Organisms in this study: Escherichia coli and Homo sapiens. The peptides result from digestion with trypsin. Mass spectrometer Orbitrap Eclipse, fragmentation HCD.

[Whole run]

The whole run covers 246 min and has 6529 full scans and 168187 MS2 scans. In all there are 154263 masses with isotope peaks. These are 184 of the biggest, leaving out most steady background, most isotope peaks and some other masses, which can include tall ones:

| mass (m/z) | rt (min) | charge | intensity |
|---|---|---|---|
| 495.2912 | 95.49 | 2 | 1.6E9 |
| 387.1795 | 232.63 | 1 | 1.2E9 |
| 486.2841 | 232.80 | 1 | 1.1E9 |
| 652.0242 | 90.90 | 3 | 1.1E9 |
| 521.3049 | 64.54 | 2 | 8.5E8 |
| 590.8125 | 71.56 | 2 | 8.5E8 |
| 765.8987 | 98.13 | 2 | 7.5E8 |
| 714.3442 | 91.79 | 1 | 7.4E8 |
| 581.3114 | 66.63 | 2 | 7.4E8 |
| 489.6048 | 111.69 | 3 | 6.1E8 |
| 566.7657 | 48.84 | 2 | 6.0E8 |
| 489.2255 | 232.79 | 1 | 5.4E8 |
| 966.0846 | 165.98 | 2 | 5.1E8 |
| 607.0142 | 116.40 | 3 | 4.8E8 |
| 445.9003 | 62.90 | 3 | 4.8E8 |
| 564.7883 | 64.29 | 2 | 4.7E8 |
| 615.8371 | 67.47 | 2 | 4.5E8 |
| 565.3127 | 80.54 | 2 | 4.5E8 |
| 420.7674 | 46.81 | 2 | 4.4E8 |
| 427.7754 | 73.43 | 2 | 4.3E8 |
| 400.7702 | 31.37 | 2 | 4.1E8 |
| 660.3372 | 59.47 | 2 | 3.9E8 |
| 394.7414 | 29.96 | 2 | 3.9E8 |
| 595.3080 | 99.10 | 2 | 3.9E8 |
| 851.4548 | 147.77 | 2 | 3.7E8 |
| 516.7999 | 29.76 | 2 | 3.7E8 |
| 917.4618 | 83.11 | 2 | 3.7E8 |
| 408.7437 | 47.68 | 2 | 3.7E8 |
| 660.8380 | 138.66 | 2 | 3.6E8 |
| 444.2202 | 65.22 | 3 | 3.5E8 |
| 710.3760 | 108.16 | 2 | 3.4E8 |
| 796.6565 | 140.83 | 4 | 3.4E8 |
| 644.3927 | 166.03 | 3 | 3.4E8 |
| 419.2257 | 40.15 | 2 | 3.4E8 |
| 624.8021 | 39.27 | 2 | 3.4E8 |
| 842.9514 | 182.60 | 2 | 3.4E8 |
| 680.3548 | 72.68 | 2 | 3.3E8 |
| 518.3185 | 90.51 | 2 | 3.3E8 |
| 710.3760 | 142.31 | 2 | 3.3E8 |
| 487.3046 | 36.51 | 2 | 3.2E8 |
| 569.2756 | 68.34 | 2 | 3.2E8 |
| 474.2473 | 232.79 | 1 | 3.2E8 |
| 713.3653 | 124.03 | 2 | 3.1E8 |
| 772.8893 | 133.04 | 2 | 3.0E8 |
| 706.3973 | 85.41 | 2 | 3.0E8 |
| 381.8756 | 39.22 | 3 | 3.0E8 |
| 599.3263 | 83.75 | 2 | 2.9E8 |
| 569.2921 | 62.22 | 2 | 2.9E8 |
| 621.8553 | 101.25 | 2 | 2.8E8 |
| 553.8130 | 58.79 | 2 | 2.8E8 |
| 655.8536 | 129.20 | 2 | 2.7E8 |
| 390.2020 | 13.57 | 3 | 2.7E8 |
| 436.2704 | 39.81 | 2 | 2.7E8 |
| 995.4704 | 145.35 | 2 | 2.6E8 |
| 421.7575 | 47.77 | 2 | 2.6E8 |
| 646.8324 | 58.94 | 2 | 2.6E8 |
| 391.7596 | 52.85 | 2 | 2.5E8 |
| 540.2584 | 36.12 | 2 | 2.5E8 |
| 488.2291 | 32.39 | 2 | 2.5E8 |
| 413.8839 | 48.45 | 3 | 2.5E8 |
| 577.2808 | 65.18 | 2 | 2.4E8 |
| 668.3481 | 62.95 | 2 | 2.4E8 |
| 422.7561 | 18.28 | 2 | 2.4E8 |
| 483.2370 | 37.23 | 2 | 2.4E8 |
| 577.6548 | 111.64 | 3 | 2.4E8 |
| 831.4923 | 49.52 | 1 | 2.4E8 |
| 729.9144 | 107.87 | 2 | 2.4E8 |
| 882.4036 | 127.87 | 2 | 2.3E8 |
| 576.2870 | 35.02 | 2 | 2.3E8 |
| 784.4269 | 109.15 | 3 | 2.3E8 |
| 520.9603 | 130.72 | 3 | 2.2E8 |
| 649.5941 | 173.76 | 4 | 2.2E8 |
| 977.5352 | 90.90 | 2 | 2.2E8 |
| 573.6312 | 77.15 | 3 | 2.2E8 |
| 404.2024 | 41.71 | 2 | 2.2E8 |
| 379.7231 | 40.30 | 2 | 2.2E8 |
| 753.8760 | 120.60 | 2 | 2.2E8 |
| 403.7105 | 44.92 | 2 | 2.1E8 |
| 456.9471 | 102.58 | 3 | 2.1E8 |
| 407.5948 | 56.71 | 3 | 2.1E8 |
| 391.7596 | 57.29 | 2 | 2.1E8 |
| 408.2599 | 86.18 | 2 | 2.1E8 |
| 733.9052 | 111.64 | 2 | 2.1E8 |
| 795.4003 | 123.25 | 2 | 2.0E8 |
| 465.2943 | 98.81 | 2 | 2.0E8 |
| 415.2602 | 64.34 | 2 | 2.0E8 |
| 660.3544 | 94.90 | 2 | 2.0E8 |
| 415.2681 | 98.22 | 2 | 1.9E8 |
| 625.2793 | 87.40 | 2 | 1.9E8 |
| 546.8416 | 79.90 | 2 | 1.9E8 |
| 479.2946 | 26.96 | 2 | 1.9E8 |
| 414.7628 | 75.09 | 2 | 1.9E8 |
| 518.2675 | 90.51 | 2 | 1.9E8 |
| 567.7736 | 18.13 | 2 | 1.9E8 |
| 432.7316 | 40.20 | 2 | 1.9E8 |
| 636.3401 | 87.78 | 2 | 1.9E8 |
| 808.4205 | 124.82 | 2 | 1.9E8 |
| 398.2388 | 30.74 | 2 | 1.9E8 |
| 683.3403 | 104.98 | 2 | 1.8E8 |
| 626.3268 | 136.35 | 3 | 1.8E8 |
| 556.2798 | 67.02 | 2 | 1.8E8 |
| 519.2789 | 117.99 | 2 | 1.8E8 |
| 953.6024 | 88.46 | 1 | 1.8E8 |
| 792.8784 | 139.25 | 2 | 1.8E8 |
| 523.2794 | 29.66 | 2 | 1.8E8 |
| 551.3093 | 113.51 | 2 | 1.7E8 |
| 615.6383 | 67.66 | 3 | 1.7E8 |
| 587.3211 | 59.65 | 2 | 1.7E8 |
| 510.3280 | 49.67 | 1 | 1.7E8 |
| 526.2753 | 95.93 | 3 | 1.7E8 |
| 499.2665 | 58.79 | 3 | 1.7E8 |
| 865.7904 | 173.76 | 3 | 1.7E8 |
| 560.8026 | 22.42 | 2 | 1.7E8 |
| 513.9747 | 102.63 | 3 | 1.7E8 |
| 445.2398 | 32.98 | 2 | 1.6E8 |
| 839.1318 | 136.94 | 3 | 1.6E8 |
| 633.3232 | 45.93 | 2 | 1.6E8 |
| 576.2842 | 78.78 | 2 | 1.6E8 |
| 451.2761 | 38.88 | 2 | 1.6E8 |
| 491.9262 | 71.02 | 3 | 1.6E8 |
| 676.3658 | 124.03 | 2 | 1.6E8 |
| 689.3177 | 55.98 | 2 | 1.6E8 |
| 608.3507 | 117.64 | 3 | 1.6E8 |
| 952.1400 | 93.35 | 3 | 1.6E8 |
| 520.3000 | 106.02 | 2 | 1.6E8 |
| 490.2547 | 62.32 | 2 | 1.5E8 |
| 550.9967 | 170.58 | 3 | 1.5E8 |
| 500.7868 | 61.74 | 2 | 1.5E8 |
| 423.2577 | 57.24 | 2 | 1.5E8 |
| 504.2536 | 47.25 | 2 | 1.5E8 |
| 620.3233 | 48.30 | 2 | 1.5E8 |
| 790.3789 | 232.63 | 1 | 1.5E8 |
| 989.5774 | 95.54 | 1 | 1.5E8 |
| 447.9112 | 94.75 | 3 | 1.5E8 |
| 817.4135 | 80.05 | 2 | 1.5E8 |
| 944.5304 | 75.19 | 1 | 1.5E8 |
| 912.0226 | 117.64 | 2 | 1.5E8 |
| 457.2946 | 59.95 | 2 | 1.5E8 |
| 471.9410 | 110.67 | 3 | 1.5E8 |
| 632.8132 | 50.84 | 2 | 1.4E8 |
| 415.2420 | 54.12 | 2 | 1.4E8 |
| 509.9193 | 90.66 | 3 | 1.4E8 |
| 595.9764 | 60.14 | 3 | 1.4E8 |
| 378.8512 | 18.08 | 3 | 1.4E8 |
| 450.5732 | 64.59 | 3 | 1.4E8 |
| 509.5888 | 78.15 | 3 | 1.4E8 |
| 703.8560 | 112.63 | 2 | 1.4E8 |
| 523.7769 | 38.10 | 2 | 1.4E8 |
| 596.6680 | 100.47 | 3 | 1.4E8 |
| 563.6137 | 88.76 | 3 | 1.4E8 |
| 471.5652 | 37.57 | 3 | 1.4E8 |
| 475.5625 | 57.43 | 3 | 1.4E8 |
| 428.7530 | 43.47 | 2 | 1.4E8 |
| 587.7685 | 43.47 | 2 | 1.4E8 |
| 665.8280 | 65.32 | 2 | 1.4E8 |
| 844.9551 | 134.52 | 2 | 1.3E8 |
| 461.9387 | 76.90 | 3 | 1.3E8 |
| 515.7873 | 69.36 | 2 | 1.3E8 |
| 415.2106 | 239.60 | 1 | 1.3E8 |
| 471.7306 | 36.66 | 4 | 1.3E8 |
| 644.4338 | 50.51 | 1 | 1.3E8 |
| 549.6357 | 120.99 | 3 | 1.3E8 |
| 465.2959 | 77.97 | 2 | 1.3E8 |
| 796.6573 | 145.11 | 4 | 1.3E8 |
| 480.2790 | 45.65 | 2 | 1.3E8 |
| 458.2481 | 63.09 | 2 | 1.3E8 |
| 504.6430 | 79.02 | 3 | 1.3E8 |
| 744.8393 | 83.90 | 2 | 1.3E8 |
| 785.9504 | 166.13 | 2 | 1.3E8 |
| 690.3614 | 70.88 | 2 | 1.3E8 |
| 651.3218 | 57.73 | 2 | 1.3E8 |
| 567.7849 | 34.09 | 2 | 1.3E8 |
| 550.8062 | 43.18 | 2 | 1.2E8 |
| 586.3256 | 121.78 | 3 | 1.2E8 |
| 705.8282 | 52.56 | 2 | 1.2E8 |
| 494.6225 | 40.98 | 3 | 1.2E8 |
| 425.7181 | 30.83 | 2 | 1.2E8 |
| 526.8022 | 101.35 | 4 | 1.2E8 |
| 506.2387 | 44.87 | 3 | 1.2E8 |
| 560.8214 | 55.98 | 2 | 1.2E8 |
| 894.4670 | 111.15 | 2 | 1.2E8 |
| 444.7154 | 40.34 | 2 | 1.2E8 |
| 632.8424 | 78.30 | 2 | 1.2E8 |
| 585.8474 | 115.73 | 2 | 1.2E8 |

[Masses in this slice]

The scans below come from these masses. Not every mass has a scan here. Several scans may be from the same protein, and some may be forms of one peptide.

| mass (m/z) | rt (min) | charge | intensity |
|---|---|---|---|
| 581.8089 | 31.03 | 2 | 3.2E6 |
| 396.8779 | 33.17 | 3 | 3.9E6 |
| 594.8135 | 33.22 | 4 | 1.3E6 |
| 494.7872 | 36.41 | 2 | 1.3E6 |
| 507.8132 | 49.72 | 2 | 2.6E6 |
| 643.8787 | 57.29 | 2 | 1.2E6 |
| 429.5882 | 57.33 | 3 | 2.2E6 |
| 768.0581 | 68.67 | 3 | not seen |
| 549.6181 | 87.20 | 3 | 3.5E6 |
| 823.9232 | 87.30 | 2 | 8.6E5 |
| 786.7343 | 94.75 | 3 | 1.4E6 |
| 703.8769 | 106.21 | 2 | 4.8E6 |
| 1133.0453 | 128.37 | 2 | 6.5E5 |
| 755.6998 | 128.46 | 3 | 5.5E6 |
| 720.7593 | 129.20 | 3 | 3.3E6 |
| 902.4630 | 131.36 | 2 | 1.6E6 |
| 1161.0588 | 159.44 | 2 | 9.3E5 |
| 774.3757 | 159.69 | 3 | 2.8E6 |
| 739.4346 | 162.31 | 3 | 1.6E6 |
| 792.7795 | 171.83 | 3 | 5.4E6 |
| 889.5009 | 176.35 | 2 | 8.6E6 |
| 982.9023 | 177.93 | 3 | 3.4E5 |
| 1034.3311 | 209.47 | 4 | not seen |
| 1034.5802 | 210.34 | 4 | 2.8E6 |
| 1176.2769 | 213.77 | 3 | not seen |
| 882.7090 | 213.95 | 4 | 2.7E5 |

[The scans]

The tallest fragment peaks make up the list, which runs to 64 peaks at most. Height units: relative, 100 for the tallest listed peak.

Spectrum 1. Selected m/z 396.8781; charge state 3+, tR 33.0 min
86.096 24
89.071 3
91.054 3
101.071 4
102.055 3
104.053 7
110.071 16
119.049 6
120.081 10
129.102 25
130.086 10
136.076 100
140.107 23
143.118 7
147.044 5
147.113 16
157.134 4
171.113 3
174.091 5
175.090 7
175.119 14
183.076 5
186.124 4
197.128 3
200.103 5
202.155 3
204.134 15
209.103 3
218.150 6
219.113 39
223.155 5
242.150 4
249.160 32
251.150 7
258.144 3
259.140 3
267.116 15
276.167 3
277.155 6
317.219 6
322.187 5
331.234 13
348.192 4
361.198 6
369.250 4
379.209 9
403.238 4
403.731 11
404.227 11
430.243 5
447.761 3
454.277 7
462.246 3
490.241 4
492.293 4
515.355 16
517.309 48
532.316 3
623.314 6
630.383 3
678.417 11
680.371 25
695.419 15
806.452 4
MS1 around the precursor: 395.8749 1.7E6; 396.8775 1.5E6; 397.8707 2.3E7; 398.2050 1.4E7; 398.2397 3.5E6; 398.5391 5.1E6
ID: YMAQGK(+56.03)HIGK
Match probability: 0.90
From: Fatty acid synthase (FASN, P49327)
Labelled peaks: 86.096 immonium L/I | 101.071 immonium Q | 104.053 immonium M | 110.071 immonium H | 129.102 y1-H2O | 130.086 y1-NH3 | 136.076 immonium Y | 147.113 y1 | 186.124 y2-H2O | 204.134 y2 | 267.116 a2 | 317.219 y3 | 379.209 int GK(+56.03)H | 403.731 y7-NH3++ | 447.761 y8++ | 454.277 y4 | 492.293 int GK(+56.03)HI | 695.419 y6 | 806.452 y7-NH3

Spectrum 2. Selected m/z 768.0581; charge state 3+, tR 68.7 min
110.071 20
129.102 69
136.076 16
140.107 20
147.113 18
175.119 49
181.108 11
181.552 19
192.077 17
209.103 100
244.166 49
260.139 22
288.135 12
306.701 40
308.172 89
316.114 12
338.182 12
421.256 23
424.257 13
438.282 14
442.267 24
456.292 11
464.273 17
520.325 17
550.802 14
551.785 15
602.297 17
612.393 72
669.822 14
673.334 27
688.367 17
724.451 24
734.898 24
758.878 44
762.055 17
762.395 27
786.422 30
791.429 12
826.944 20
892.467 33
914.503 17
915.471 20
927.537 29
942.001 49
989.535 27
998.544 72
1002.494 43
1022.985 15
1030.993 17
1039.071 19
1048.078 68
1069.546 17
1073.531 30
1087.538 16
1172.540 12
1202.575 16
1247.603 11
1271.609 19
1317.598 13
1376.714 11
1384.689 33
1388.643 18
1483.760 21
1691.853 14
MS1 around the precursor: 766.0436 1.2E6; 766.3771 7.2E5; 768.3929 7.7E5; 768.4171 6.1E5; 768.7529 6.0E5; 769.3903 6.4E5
ID: KLQELSSKADEASELAC(+57.02)PTPK
Match probability: 0.99
From: Fatty acid synthase (FASN, P49327)
Labelled peaks: 129.102 y1-H2O | 147.113 y1 | 244.166 y2 | 316.114 int ADE | 424.257 y4-H2O | 442.267 y4 | 550.802 b10++ | 602.297 y5 | 673.334 y6 | 758.878 b14++ | 762.055 precursor-H2O+++ | 762.395 precursor-H2O+++ isotope | 1002.494 y9 | 1030.993 y19++ | 1073.531 y10 | 1087.538 y20++ | 1202.575 y11 | 1317.598 y12 | 1388.643 y13

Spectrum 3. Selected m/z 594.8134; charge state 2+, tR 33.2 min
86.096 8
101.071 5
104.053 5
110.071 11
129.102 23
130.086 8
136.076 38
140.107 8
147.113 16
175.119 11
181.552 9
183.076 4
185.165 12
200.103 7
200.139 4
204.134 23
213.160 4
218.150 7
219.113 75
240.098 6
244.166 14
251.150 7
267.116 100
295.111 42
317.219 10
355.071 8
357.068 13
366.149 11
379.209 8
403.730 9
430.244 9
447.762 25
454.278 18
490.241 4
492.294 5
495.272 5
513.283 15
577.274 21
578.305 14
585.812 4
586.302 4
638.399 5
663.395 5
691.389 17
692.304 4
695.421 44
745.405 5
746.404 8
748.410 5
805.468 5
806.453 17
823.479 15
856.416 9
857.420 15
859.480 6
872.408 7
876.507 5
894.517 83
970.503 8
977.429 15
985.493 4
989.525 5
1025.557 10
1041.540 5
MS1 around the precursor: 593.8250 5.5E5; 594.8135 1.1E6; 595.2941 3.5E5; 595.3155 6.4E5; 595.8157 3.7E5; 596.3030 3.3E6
The same neutral mass as scan 1, at another charge and at about the same time. Shared peaks include that scan's y1, y2, y3, y4, y6 and y8++.
ID: YMAQGK(+56.03)HIGK
Match probability: 0.90
From: Fatty acid synthase (FASN, P49327)
Labelled peaks: 86.096 immonium L/I | 101.071 immonium Q | 104.053 immonium M | 110.071 immonium H | 129.102 y1-H2O | 130.086 y1-NH3 | 136.076 immonium Y | 147.113 y1 | 200.103 int AQ | 204.134 y2 | 251.150 int HI | 267.116 a2 | 295.111 b2 | 317.219 y3 | 366.149 b3 | 379.209 int GK(+56.03)H | 403.730 y7-NH3++ | 447.762 y8++ | 454.278 y4 | 492.294 int GK(+56.03)HI | 513.283 y9++ | 585.812 precursor-H2O++ | 586.302 precursor-NH3++ | 638.399 y5 | 695.421 y6 | 806.453 y7-NH3 | 823.479 y7 | 872.408 b7 | 894.517 y8 | 985.493 b8 | 1025.557 y9

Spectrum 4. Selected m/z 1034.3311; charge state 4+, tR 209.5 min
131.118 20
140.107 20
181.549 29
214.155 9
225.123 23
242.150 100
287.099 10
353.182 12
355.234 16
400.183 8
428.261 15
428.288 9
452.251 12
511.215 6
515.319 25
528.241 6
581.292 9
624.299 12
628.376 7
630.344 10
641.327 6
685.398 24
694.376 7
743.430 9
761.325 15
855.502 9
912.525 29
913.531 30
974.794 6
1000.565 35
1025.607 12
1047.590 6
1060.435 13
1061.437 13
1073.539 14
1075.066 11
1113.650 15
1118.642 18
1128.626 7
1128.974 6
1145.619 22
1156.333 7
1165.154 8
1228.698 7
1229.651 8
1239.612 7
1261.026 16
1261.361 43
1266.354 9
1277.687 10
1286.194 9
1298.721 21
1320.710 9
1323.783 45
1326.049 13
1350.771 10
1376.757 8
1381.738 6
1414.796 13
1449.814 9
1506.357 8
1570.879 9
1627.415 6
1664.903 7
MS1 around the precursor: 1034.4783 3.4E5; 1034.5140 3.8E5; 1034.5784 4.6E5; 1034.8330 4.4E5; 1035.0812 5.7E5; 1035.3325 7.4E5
ID: LQLNGNLQLELAQVLAQERPKLPEDPLLSGLLDSPALK
Match probability: 0.90
From: Fatty acid synthase (FASN, P49327)
Labelled peaks: 214.155 a2 | 225.123 b2-NH3 | 242.150 b2 | 355.234 b3 | 428.288 y4 | 452.251 b4-NH3 | 515.319 y5 | 630.344 y6 | 743.430 y7 | 913.531 y9 | 1000.565 y10 | 1047.590 y29+++ | 1113.650 y11 | 1323.783 y13 | 1449.814 y27++ | 1506.357 y28++ | 1570.879 y29++ | 1627.415 y30++ | 1664.903 y16

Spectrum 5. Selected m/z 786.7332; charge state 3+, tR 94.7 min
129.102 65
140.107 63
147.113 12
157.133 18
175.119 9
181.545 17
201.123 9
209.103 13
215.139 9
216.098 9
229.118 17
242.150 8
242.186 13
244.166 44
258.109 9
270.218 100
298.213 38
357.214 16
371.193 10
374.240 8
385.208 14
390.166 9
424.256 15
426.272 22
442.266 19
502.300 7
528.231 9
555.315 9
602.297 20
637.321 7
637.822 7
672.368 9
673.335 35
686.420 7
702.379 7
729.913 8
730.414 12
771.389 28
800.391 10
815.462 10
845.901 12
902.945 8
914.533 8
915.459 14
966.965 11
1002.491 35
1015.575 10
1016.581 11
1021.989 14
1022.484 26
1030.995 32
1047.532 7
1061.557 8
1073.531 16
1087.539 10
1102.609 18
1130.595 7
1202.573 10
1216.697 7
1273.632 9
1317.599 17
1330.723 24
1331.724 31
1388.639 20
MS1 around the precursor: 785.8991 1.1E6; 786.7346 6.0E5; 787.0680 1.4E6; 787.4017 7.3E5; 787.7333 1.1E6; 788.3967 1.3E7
Relative to scan 2, this peptide measures about 56.03 Da heavier. Shared peaks include scan 2's y6, y9, y10, y11, y12, y13, y19++ and y20++.
ID: K(+56.03)LQELSSKADEASELAC(+57.02)PTPK
Match probability: 0.90
From: Fatty acid synthase (FASN, P49327)
Labelled peaks: 129.102 y1-H2O | 147.113 y1 | 157.133 a1 | 201.123 int LS | 242.150 int LQ | 244.166 y2 | 258.109 int QE | 270.218 a2 | 298.213 b2 | 371.193 int LQE | 424.256 y4-H2O | 426.272 b3 | 442.266 y4 | 555.315 b4 | 602.297 y5 | 673.335 y6 | 845.901 y16++ | 915.459 y8 | 966.965 y18++ | 1002.491 y9 | 1021.989 y19-H2O++ | 1022.484 y19-NH3++ | 1030.995 y19++ | 1073.531 y10 | 1087.539 y20++ | 1202.573 y11 | 1317.599 y12 | 1388.639 y13

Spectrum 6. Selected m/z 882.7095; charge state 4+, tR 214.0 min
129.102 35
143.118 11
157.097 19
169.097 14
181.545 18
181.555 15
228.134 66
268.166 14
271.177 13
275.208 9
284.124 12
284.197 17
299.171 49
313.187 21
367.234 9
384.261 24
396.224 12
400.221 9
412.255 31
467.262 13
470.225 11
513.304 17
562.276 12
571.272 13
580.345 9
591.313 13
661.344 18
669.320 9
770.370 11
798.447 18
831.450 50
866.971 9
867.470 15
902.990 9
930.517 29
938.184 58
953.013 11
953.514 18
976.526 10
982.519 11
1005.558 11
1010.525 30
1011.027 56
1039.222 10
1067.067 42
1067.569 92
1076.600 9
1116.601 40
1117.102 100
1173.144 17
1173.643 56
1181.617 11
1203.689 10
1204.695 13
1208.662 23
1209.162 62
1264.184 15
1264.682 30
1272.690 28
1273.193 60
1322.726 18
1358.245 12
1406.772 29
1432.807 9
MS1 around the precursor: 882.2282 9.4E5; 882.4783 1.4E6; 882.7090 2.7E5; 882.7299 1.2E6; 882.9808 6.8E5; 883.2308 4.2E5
ID: (+57.02)-GILADEDSSRPVWLKAINC(+57.02)ATSGVVGLVNC(+57.02)LR
Match probability: 0.25
Also possible: GILADEDSSRPVWLK(+57.02)AINC(+57.02)ATSGVVGLVNC(+57.02)LR, probability 0.10
Localization is not certain.
From: Fatty acid synthase (FASN, P49327), if the peptide is right
Labelled peaks (top candidate): 228.134 b2 | 271.177 y2-NH3 | 384.261 a4 | 412.255 b4 | 562.276 y4 | 661.344 y5 | 831.450 y7 | 930.517 y8 | 1173.643 y11

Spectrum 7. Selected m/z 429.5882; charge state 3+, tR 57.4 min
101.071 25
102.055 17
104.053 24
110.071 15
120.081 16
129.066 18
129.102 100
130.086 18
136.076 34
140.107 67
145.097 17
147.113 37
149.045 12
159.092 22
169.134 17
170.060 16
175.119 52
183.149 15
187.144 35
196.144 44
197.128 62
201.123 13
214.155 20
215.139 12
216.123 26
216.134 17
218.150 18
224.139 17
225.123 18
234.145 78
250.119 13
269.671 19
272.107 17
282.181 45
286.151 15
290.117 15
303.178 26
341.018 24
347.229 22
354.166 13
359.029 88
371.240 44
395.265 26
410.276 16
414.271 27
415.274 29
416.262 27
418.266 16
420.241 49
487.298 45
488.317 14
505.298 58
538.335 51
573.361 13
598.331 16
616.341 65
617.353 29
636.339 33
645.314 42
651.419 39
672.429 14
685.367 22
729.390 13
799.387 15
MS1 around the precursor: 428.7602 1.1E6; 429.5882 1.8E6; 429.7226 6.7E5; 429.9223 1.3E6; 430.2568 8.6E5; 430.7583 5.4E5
ID: GAKPK(+56.03)LMSAISK
Match probability: 0.90
From: Fatty acid synthase (FASN, P49327)
Labelled peaks: 101.071 a2 | 104.053 immonium M | 120.081 b3-H2O++ | 129.066 b2 | 129.102 y1-H2O | 130.086 y1-NH3 | 147.113 y1 | 201.123 y4-NH3++ | 216.134 y2-H2O | 234.145 y2 | 269.671 b5++ | 272.107 int MSA-H2O | 290.117 int MSA | 347.229 y3 | 395.265 int PK(+56.03)L | 410.276 int KPK(+56.03) | 418.266 y4 | 505.298 y5 | 538.335 b5 | 636.339 y6 | 651.419 b6

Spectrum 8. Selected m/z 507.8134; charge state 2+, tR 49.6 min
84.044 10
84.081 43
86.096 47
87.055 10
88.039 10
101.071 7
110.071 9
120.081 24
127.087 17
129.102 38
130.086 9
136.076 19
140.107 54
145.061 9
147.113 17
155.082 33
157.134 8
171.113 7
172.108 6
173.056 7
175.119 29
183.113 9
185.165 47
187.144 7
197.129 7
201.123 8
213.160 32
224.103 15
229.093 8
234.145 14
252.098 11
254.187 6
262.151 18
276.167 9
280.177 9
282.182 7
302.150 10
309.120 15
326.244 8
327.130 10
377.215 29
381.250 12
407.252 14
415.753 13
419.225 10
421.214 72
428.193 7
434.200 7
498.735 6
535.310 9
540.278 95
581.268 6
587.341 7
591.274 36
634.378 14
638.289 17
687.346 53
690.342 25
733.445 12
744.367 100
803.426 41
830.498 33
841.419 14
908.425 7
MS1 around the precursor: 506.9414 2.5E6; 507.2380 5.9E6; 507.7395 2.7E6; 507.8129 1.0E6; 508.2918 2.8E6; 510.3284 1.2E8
ID: K(+56.03)PVVSTISK
Match probability: 0.75
From: Cystine/glutamate transporter (SLC7A11, Q9UPY5), if the peptide is right
Labelled peaks: 84.081 immonium K-NH3 | 86.096 immonium L/I | 129.102 y1-H2O | 130.086 y1-NH3 | 147.113 y1 | 157.134 a1 | 234.145 y2 | 254.187 a2 | 282.182 b2 | 381.250 b3 | 415.753 y8++ | 535.310 y5 | 634.378 y6 | 733.445 y7 | 830.498 y8

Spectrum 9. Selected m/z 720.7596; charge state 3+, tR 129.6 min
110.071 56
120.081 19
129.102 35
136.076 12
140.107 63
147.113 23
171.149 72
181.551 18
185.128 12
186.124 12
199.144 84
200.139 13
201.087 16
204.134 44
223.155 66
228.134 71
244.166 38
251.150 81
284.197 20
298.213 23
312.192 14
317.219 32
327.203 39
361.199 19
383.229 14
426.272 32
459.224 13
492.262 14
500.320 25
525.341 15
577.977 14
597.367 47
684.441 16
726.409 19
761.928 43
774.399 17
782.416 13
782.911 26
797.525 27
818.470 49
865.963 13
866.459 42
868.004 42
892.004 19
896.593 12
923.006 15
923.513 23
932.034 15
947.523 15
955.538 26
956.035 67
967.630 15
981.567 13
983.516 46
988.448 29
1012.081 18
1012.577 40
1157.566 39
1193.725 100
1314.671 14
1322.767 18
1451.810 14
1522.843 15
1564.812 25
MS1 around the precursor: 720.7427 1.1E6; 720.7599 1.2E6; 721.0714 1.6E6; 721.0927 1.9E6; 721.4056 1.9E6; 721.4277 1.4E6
ID: VVVQVLAEEPEAVLK(+56.03)GAKPK
Match probability: 0.85
From: Fatty acid synthase (FASN, P49327)
Labelled peaks: 129.102 y1-H2O | 147.113 y1 | 171.149 a2 | 185.128 int LA | 199.144 b2 | 200.139 int AK | 201.087 int AE | 228.134 int VQ | 244.166 y2 | 284.197 int VLA | 298.213 b3 | 327.203 int VVQ | 426.272 b4 | 500.320 y5 | 525.341 b5 | 597.367 y11++ | 684.441 y6 | 726.409 y13++ | 761.928 y14++ | 797.525 y7 | 818.470 y15++ | 868.004 y16++ | 896.593 y8 | 923.513 y17-NH3++ | 932.034 y17++ | 967.630 y9 | 981.567 y18++ | 1193.725 y11 | 1322.767 y12 | 1451.810 y13 | 1522.843 y14

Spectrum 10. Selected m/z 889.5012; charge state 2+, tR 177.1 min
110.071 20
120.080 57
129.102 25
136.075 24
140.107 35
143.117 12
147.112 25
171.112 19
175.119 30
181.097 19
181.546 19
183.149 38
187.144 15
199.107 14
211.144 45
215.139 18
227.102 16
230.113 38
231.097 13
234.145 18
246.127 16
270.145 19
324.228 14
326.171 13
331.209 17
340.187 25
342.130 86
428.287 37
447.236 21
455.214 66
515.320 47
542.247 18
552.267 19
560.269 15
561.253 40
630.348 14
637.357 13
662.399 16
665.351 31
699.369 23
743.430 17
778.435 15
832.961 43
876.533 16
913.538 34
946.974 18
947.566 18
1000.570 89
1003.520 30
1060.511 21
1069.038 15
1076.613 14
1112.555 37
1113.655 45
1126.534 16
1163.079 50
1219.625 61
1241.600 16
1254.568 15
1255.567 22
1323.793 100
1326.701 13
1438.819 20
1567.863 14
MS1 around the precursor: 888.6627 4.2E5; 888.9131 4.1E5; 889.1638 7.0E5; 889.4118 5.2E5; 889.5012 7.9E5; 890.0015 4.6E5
Relative to scan 4, this peptide measures about 2356.31 Da lighter. The peaks in common include scan 4's y4, y5, y6, y7, y9, y10, y11 and y13.
ID: LPEDPLLSGLLDSPALK
Match probability: 0.99
From: Fatty acid synthase (FASN, P49327)
Labelled peaks: 129.102 y1-H2O | 143.117 int GL-CO | 147.112 y1 | 171.112 int GL | 183.149 a2 | 199.107 int PE-CO | 211.144 b2 | 227.102 int PE | 324.228 int PLL | 326.171 int DPL | 340.187 b3 | 342.130 int PED | 428.287 y4 | 455.214 b4 | 515.320 y5 | 552.267 b5 | 630.348 y6 | 637.357 a6 | 662.399 y13++ | 665.351 b6 | 743.430 y7 | 778.435 b7 | 832.961 y16++ | 913.538 y9 | 1000.570 y10 | 1113.655 y11 | 1323.793 y13 | 1438.819 y14 | 1567.863 y15

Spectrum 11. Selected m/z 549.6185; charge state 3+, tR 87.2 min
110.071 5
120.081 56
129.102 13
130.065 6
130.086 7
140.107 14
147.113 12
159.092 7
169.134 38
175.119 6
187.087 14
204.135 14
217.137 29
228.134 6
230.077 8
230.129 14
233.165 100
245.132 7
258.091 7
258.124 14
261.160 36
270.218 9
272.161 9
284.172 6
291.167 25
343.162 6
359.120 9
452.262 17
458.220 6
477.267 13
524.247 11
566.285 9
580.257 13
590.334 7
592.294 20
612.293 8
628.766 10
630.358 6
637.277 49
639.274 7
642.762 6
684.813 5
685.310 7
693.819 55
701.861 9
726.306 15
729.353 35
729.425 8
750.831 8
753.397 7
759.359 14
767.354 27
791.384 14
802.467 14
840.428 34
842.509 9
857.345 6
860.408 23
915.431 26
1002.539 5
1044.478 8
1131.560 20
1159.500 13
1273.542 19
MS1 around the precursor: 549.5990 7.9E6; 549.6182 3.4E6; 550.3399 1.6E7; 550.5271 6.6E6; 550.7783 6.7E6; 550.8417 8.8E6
ID: LMSAISK(+56.03)TFC(+57.02)PAHK
Match probability: 0.90
From: Fatty acid synthase (FASN, P49327)
Labelled peaks: 110.071 immonium H | 120.081 immonium F | 129.102 y1-H2O | 130.086 y1-NH3 | 147.113 y1 | 217.137 a2 | 245.132 b2 | 272.161 int SAI | 284.172 y2 | 452.262 y4 | 566.285 y9++ | 612.293 y5 | 701.861 y12++ | 759.359 y6 | 860.408 y7 | 1131.560 y9

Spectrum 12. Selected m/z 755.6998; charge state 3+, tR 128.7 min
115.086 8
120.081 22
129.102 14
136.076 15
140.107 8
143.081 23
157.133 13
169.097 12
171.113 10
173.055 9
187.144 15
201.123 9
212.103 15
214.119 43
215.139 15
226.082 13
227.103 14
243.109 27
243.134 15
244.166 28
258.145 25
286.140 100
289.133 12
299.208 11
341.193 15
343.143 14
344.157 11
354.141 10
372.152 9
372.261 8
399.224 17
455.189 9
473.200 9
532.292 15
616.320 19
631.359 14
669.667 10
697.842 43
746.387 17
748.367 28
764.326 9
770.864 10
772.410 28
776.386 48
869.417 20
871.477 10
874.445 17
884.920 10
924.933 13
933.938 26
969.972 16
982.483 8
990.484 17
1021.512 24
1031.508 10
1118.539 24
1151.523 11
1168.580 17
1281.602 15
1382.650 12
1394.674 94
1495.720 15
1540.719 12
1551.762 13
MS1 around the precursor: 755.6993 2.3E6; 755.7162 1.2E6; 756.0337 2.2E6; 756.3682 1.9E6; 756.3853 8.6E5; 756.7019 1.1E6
ID: DGLLENQTPEFFQDVC(+57.02)KPK
Match probability: 0.99
From: Fatty acid synthase (FASN, P49327)
Labelled peaks: 120.081 immonium F | 129.102 y1-H2O | 171.113 int GL | 173.055 b2 | 215.139 int LE-CO | 227.103 int PE | 243.109 int NQ | 243.134 int LE | 244.166 y2 | 258.145 a3 | 286.140 b3 | 289.133 int C(+57.02)K | 344.157 int NQT | 354.141 int ENQ-H2O | 372.152 int ENQ | 372.261 y3 | 399.224 b4 | 473.200 int ENQT | 532.292 y4 | 631.359 y5 | 697.842 y11++ | 746.387 y6 | 748.367 y12++ | 764.326 int PEFFQD | 869.417 y14++ | 874.445 y7 | 924.933 y15-H2O++ | 933.938 y15++ | 990.484 y16++ | 1021.512 y8 | 1168.580 y9 | 1394.674 y11 | 1495.720 y12

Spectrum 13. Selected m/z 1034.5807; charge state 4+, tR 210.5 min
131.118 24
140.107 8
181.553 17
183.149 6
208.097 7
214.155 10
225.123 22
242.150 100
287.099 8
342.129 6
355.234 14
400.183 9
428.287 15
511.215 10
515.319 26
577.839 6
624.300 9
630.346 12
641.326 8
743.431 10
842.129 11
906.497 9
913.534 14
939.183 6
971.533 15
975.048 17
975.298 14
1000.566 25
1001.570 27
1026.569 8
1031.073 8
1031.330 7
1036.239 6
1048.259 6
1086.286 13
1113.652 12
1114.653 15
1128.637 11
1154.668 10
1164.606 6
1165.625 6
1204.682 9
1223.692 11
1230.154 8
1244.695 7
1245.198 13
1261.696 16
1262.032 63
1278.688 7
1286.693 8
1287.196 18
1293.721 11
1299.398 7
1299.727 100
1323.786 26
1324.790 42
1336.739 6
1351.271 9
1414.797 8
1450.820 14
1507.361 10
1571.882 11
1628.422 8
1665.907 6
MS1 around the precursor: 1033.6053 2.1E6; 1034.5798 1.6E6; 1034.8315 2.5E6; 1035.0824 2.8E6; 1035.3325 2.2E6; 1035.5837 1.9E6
Relative to scan 4, this peptide measures about 1.00 Da heavier. Recurring here: that scan's y4, y5, y6, y7, y9, y10, y11 and y13.
ID: LQLN(+0.98)GNLQLELAQVLAQERPKLPEDPLLSGLLDSPALK
Match probability: 0.80
Also possible: LQLNGN(+0.98)LQLELAQVLAQERPKLPEDPLLSGLLDSPALK, probability 0.10
Localization is not certain.
From: Fatty acid synthase (FASN, P49327)
Labelled peaks (top candidate): 214.155 a2 | 225.123 b2-NH3 | 242.150 b2 | 287.099 int N(+0.98)GN | 342.129 int PED | 355.234 b3 | 400.183 int LN(+0.98)GN | 428.287 y4 | 515.319 y5 | 624.300 b6-NH3 | 630.346 y6 | 641.326 b6 | 743.431 y7 | 913.534 y9 | 1000.566 y10 | 1001.570 y10 isotope | 1113.652 y11 | 1114.653 y11 isotope | 1323.786 y13

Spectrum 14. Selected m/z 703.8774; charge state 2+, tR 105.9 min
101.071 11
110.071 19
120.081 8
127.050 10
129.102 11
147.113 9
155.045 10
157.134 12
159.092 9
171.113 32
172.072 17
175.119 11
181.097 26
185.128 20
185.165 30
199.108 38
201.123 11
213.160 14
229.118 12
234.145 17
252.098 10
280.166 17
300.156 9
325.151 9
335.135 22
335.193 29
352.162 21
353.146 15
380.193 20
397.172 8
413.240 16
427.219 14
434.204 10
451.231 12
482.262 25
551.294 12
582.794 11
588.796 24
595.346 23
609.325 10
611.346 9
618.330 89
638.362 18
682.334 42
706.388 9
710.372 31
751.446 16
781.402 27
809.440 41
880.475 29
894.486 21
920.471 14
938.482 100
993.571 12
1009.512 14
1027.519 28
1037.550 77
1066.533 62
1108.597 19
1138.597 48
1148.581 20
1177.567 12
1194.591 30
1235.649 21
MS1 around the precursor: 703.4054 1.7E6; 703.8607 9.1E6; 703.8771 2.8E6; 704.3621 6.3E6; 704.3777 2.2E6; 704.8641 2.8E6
ID: VLQGDLVMNVYR
Match probability: 0.99
From: Fatty acid synthase (FASN, P49327)
Labelled peaks: 101.071 immonium Q | 175.119 y1 | 185.165 a2 | 213.160 b2 | 551.294 y4 | 588.796 y10-H2O++ | 609.325 b6-NH3 | 682.334 y5 | 781.402 y6 | 894.486 y7 | 1009.512 y8 | 1066.533 y9 | 1177.567 y10-NH3 | 1194.591 y10
Probable co-eluting peptide: GNPTVEVDLFTSK (2+, m/z 703.86): 147.113 y1 | 172.072 b2 | 234.145 y2 | 335.193 y3 | 482.262 y4 | 595.346 y5 | 710.372 y6 | 809.440 y7 | 938.482 y8 | 1037.550 y9 | 1138.597 y10 | 1235.649 y11

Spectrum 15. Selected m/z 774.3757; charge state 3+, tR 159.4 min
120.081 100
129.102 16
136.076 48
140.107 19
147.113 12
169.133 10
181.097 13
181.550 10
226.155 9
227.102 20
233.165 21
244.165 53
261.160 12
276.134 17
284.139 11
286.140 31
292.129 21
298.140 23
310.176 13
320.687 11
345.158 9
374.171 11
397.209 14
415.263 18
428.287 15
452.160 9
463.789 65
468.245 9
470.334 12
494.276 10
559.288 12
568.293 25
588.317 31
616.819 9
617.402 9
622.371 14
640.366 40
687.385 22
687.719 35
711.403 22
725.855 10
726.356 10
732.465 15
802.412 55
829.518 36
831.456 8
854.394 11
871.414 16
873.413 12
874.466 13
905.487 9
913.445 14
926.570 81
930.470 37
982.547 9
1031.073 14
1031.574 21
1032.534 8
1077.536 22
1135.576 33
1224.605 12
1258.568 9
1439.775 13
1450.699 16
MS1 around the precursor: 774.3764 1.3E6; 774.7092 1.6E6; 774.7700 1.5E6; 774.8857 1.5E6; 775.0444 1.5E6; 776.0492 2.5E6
Against scan 12, this peptide measures about 56.03 Da heavier. Shared peaks include that scan's b3 and y2. Moved by the same mass: scan 12's y3 to 428.287, y4 to 588.317, y5 to 687.385, y6 to 802.412, y7 to 930.470.
ID: DGLLENQTPEFFQDVC(+57.02)K(+56.03)PK
Match probability: 0.90
From: Fatty acid synthase (FASN, P49327)
Labelled peaks: 120.081 immonium F | 129.102 y1-H2O | 147.113 y1 | 226.155 y2-H2O | 244.165 y2 | 286.140 b3 | 374.171 int PEF | 428.287 y3 | 588.317 y4 | 687.385 y5 | 725.855 y11++ | 726.356 y11++ isotope | 802.412 y6 | 854.394 b8-NH3 | 871.414 b8 | 913.445 y7-NH3 | 930.470 y7 | 1077.536 y8 | 1224.605 y9 | 1450.699 y11

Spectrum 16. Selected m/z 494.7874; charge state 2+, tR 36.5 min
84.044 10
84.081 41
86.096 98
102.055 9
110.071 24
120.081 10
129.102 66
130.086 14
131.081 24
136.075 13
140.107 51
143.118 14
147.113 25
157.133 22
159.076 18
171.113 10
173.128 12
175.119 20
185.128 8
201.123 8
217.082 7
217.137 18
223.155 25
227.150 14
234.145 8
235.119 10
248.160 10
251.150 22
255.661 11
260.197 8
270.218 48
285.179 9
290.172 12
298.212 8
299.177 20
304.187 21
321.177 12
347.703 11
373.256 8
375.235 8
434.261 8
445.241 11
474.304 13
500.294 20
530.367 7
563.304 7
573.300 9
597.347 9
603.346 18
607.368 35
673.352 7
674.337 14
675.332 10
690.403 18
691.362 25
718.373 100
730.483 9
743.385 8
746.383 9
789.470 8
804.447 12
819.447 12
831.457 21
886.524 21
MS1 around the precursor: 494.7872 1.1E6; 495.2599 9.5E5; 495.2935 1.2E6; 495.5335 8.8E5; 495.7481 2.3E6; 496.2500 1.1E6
ID: K(+56.03)LQELSSK
Match probability: 0.70
Also possible: (+56.03)-KLQELSSK, probability 0.05
Localization is not certain.
From: Fatty acid synthase (FASN, P49327), if the peptide is right
Labelled peaks (top candidate): 84.044 immonium E-H2O | 84.081 immonium K-NH3 | 86.096 immonium L/I | 102.055 immonium E | 129.102 y1-H2O | 130.086 y1-NH3 | 147.113 y1 | 157.133 a1 | 234.145 y2 | 270.218 a2 | 298.212 b2 | 321.177 y3 | 434.261 y4 | 563.304 y5 | 673.352 y6-H2O | 674.337 y6-NH3 | 691.362 y6 | 804.447 y7

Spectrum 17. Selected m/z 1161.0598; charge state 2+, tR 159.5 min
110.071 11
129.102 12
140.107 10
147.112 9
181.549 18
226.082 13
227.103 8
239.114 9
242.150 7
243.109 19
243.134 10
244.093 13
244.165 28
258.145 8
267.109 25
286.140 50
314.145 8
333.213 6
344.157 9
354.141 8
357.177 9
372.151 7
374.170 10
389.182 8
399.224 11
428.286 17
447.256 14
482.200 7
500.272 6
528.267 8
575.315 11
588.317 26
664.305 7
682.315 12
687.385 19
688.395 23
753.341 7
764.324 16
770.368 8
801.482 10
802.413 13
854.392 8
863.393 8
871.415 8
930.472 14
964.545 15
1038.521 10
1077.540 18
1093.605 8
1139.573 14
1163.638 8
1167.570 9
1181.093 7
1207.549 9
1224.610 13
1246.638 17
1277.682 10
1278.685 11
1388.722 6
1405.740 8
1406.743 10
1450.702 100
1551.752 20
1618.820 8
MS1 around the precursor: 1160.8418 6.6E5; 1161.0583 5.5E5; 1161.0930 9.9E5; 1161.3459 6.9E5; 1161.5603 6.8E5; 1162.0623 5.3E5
The same neutral mass as scan 15, in a different charge state and at about the same time. The peaks in common include scan 15's y3, y4, y5, y6, y7, y8, y9 and y11.
ID: DGLLENQTPEFFQDVC(+57.02)K(+56.03)PK
Match probability: 0.90
From: Fatty acid synthase (FASN, P49327)
Labelled peaks: 129.102 y1-H2O | 147.112 y1 | 226.082 int EN-H2O | 227.103 int PE | 243.109 int NQ | 243.134 int LE | 244.093 int EN | 244.165 y2 | 258.145 a3 | 286.140 b3 | 344.157 int NQT | 354.141 int ENQ-H2O | 357.177 int LEN | 372.151 int ENQ | 374.170 int PEF | 399.224 b4 | 428.286 y3 | 500.272 a5 | 528.267 b5 | 588.317 y4 | 687.385 y5 | 753.341 b7-NH3 | 764.324 int PEFFQD | 770.368 b7 | 802.413 y6 | 854.392 b8-NH3 | 871.415 b8 | 930.472 y7 | 1077.540 y8 | 1224.610 y9 | 1450.702 y11 | 1551.752 y12

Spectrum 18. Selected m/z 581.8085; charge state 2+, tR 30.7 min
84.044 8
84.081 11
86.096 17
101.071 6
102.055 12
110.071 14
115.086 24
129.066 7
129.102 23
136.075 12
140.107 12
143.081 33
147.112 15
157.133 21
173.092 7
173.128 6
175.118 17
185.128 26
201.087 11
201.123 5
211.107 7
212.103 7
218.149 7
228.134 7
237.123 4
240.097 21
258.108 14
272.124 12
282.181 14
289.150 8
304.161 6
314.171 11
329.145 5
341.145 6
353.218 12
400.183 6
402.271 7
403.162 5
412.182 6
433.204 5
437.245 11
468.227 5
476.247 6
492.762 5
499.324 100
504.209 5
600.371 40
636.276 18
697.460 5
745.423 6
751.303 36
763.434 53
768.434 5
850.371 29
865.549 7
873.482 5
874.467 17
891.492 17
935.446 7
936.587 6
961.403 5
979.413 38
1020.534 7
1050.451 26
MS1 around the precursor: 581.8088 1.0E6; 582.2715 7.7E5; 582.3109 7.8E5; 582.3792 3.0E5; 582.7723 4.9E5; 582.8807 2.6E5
ID: AAEQYTPK(+56.03)AK
Match probability: 0.90
From: Fatty acid synthase (FASN, P49327)
Labelled peaks: 84.044 immonium E-H2O | 84.081 immonium K-NH3 | 101.071 immonium Q | 102.055 immonium E | 115.086 a2 | 129.102 y1-H2O | 136.075 immonium Y | 143.081 b2 | 147.112 y1 | 173.092 int AE-CO | 201.087 int AE | 201.123 y2-NH3 | 218.149 y2 | 240.097 int EQ-H2O | 258.108 int EQ | 272.124 b3 | 282.181 int PK(+56.03) | 329.145 int AEQ | 353.218 int PK(+56.03)A | 400.183 b4 | 402.271 y3 | 437.245 y7-H2O++ | 499.324 y4 | 600.371 y5 | 745.423 y6-H2O | 763.434 y6 | 873.482 y7-H2O | 874.467 y7-NH3 | 891.492 y7 | 1020.534 y8

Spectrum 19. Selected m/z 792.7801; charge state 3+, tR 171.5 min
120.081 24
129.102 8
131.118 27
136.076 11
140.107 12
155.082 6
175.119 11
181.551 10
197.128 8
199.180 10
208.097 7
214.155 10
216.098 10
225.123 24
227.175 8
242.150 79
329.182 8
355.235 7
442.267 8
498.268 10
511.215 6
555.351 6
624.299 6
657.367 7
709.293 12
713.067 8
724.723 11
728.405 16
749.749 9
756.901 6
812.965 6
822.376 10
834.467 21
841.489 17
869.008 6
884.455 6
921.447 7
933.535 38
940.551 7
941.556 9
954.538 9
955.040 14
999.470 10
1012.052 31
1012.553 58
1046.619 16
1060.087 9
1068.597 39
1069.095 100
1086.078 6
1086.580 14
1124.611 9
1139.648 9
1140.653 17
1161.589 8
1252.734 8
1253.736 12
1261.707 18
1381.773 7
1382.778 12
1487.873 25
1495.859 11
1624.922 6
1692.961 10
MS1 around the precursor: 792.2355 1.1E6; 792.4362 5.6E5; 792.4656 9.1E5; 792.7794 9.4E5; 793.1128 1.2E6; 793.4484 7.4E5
ID: LQLNGNLQLELAQ(+0.98)VLAQERPK
Match probability: 0.45
Also possible: LQLNGN(+0.98)LQLELAQVLAQERPK, probability 0.25; LQLN(+0.98)GNLQLELAQVLAQERPK, probability 0.20
Localization is not certain.
From: Fatty acid synthase (FASN, P49327)
Labelled peaks (top candidate): 129.102 y1-H2O | 214.155 a2 | 225.123 b2-NH3 | 242.150 b2 | 329.182 y5++ | 355.235 b3 | 657.367 y5 | 728.405 y6 | 841.489 y7 | 869.008 y15++ | 940.551 y8 | 954.538 y17++ | 955.040 y17++ isotope | 1140.653 y10 | 1253.736 y11 | 1382.778 y12 | 1495.859 y13

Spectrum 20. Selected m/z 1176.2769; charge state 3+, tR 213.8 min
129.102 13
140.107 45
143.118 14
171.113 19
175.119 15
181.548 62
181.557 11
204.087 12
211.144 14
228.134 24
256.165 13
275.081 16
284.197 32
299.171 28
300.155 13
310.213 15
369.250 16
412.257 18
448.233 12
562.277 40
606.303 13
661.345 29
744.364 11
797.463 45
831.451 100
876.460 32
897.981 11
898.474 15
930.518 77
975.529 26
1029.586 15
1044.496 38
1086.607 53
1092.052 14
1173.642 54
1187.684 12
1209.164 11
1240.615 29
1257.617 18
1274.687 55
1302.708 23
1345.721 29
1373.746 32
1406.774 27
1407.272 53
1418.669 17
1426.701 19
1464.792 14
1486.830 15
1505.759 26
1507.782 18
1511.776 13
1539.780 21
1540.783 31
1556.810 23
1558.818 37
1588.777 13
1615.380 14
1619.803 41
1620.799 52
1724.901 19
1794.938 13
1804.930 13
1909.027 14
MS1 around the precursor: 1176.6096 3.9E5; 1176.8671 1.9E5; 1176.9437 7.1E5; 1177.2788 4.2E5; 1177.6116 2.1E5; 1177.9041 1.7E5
ID: GILADEDSSRPVWLK(+56.03)AINC(+57.02)ATSGVVGLVNC(+57.02)LR
Match probability: 0.90
From: Fatty acid synthase (FASN, P49327)
Labelled peaks: 143.118 a2 | 171.113 b2 | 175.119 y1 | 228.134 int IN | 256.165 int K(+56.03)A | 275.081 int NC(+57.02) | 284.197 b3 | 299.171 int AIN | 300.155 int LAD | 369.250 int LK(+56.03)A | 448.233 y3 | 562.277 y4 | 661.345 y5 | 831.451 y7 | 897.981 b16++ | 930.518 y8 | 1029.586 y9 | 1044.496 b10 | 1086.607 y10 | 1173.642 y11 | 1240.615 b12 | 1274.687 y12 | 1345.721 y13 | 1426.701 b13 | 1505.759 y14 | 1511.776 a14 | 1539.780 b14 | 1540.783 b14 isotope | 1619.803 y15 | 1620.799 y15 isotope | 1794.938 b16

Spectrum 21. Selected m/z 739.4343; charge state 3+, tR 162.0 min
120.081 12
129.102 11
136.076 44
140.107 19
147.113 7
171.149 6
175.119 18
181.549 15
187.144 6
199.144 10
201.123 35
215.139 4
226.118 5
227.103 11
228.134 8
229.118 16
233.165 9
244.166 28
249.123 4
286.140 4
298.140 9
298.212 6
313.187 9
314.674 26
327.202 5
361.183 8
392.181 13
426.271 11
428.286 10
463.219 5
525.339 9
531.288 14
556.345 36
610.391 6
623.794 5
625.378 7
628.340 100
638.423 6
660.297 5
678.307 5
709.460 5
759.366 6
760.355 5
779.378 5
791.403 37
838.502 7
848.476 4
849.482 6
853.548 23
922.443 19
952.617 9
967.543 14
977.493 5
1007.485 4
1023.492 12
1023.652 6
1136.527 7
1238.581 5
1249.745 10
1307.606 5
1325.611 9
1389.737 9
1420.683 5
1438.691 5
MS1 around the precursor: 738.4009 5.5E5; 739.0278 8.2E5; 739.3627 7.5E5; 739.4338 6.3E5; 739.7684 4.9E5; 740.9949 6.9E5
Against scan 9, this peptide measures about 56.02 Da heavier. The peaks in common include scan 9's b2, b3, b4, b5, y1 and y2. Shifted by that mass: that scan's y5 to 556.345, y7 to 853.548, y8 to 952.617, y9 to 1023.652, y11 to 1249.745.
ID: VVVQVLAEEPEAVLK(+56.03)GAK(+56.03)PK
Match probability: 0.90
From: Fatty acid synthase (FASN, P49327)
Labelled peaks: 129.102 y1-H2O | 147.113 y1 | 171.149 a2 | 199.144 b2 | 244.166 y2 | 298.140 int PEA | 298.212 b3 | 313.187 int K(+56.03)GA | 327.202 int VVQ | 426.271 b4 | 428.286 y3 | 525.339 b5 | 556.345 y5 | 625.378 y11++ | 638.423 b6 | 709.460 b7 | 838.502 b8 | 853.548 y7 | 952.617 y8 | 967.543 b9 | 1023.652 y9 | 1249.745 y11

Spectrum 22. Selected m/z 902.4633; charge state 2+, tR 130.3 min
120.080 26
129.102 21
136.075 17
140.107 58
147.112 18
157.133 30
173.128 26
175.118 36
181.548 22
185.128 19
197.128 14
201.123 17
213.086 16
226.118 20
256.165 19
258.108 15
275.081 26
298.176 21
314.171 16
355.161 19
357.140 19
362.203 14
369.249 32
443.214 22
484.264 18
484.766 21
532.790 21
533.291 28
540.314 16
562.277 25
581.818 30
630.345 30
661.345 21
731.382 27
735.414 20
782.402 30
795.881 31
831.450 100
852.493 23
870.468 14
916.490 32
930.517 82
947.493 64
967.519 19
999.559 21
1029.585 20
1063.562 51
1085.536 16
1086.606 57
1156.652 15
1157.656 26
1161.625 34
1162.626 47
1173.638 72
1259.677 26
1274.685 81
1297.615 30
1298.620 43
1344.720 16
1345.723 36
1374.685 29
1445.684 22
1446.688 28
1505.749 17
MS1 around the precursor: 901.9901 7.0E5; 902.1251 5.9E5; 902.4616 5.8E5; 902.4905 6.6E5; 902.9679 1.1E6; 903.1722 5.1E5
Relative to scan 20, this peptide measures about 1722.90 Da lighter. Shared peaks include that scan's y7, y8, y9, y10, y11, y12, y13 and y14.
ID: AINC(+57.02)ATSGVVGLVNC(+57.02)LR
Match probability: 0.99
From: Fatty acid synthase (FASN, P49327)
Labelled peaks: 157.133 a2 | 175.118 y1 | 185.128 b2 | 256.165 int GVV | 369.249 int VVGL | 562.277 y4 | 661.345 y5 | 831.450 y7 | 930.517 y8 | 1029.585 y9 | 1086.606 y10 | 1173.638 y11 | 1274.685 y12 | 1345.723 y13 | 1505.749 y14
Probable co-eluting peptide: VREAFQPQEPDFPPPPPDLEQLR (3+, m/z 901.46): 731.382 b6 | 870.468 y7 | 967.519 y8 | 1085.536 b9 | 1161.625 y10 | 1297.615 b11

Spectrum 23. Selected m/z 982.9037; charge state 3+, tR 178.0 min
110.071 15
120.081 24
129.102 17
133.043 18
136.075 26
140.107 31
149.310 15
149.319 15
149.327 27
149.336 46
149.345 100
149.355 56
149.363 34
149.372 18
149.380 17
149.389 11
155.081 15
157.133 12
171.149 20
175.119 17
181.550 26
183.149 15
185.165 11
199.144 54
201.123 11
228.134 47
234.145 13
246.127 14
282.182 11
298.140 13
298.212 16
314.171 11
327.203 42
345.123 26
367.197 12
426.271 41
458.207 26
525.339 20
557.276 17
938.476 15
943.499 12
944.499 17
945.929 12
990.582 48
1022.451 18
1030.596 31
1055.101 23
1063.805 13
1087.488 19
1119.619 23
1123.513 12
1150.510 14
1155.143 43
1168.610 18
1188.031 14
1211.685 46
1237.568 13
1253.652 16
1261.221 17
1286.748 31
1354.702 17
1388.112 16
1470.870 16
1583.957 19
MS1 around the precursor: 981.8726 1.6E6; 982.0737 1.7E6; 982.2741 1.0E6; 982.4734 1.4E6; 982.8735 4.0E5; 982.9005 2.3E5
Compared with scan 21, this peptide measures about 730.41 Da heavier. Recurring here: that scan's b2, b3, b4 and b5. Moved by the same mass, divided by the ion's charge: scan 21's y5 to 1286.748 (y12 here), y7 to 1583.957 (y14 here), y11++ to 990.582 (y18++ here).
ID: VVVQVLAEEPEAVLK(+56.03)GAKPK(+56.03)LMSAISK
Match probability: 0.80
From: Fatty acid synthase (FASN, P49327), if the peptide is right
Labelled peaks: 129.102 y1-H2O | 171.149 a2 | 199.144 b2 | 201.123 y4-NH3++ | 234.145 y2 | 298.140 int PEA | 298.212 b3 | 314.171 int LAE | 327.203 int VVQ | 426.271 b4 | 525.339 b5 | 990.582 y18++ | 1030.596 y9 | 1055.101 y19++ | 1119.619 y20++ | 1155.143 y21++ | 1211.685 y22++ | 1261.221 y23++ | 1286.748 y12 | 1470.870 y13 | 1583.957 y14

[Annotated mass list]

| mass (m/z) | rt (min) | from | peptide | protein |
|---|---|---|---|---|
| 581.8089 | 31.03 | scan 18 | AAEQYTPK(+56.03)AK | FASN |
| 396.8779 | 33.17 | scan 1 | YMAQGK(+56.03)HIGK | FASN |
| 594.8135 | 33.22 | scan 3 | YMAQGK(+56.03)HIGK | FASN |
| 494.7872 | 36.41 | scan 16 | K(+56.03)LQELSSK (uncertain) | FASN, if the peptide is right |
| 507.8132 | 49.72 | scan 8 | K(+56.03)PVVSTISK (uncertain) | SLC7A11, if the peptide is right |
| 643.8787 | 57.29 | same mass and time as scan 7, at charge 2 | GAKPK(+56.03)LMSAISK | FASN |
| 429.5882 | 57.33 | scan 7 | GAKPK(+56.03)LMSAISK | FASN |
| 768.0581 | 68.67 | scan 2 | KLQELSSKADEASELAC(+57.02)PTPK | FASN |
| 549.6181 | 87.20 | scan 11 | LMSAISK(+56.03)TFC(+57.02)PAHK | FASN |
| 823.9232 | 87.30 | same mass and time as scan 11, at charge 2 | LMSAISK(+56.03)TFC(+57.02)PAHK | FASN |
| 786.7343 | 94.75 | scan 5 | K(+56.03)LQELSSKADEASELAC(+57.02)PTPK | FASN |
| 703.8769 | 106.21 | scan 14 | VLQGDLVMNVYR | FASN |
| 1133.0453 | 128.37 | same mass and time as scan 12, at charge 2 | DGLLENQTPEFFQDVC(+57.02)KPK | FASN |
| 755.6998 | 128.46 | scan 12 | DGLLENQTPEFFQDVC(+57.02)KPK | FASN |
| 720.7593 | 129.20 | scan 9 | VVVQVLAEEPEAVLK(+56.03)GAKPK | FASN |
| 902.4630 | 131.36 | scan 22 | AINC(+57.02)ATSGVVGLVNC(+57.02)LR | FASN |
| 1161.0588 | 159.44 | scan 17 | DGLLENQTPEFFQDVC(+57.02)K(+56.03)PK | FASN |
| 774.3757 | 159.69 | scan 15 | DGLLENQTPEFFQDVC(+57.02)K(+56.03)PK | FASN |
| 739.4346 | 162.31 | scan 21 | VVVQVLAEEPEAVLK(+56.03)GAK(+56.03)PK | FASN |
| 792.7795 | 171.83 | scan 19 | LQLNGNLQLELAQ(+0.98)VLAQERPK (site uncertain) | FASN |
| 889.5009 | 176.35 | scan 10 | LPEDPLLSGLLDSPALK | FASN |
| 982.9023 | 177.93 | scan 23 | VVVQVLAEEPEAVLK(+56.03)GAKPK(+56.03)LMSAISK (uncertain) | FASN, if the peptide is right |
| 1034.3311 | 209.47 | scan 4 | LQLNGNLQLELAQVLAQERPKLPEDPLLSGLLDSPALK | FASN |
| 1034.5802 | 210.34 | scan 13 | LQLN(+0.98)GNLQLELAQVLAQERPKLPEDPLLSGLLDSPALK (site uncertain) | FASN |
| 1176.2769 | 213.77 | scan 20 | GILADEDSSRPVWLK(+56.03)AINC(+57.02)ATSGVVGLVNC(+57.02)LR | FASN |
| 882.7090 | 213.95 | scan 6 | (+57.02)-GILADEDSSRPVWLKAINC(+57.02)ATSGVVGLVNC(+57.02)LR (only a guess) | FASN, if the peptide is right |

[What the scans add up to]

- Scans 1, 2, 3, 4, 5, 7, 9, 10, 11, 12, 13, 14, 15, 17, 18, 19, 20, 21 and 22: 13 peptides of Fatty acid synthase (FASN, P49327). These scans cover residues 1188-1225, 1430-1461, 1496-1507, 1842-1885, 1977-1995, 2186-2206 and 2429-2438 of its 2511 residues. Scans 6, 16 and 23 may belong here too.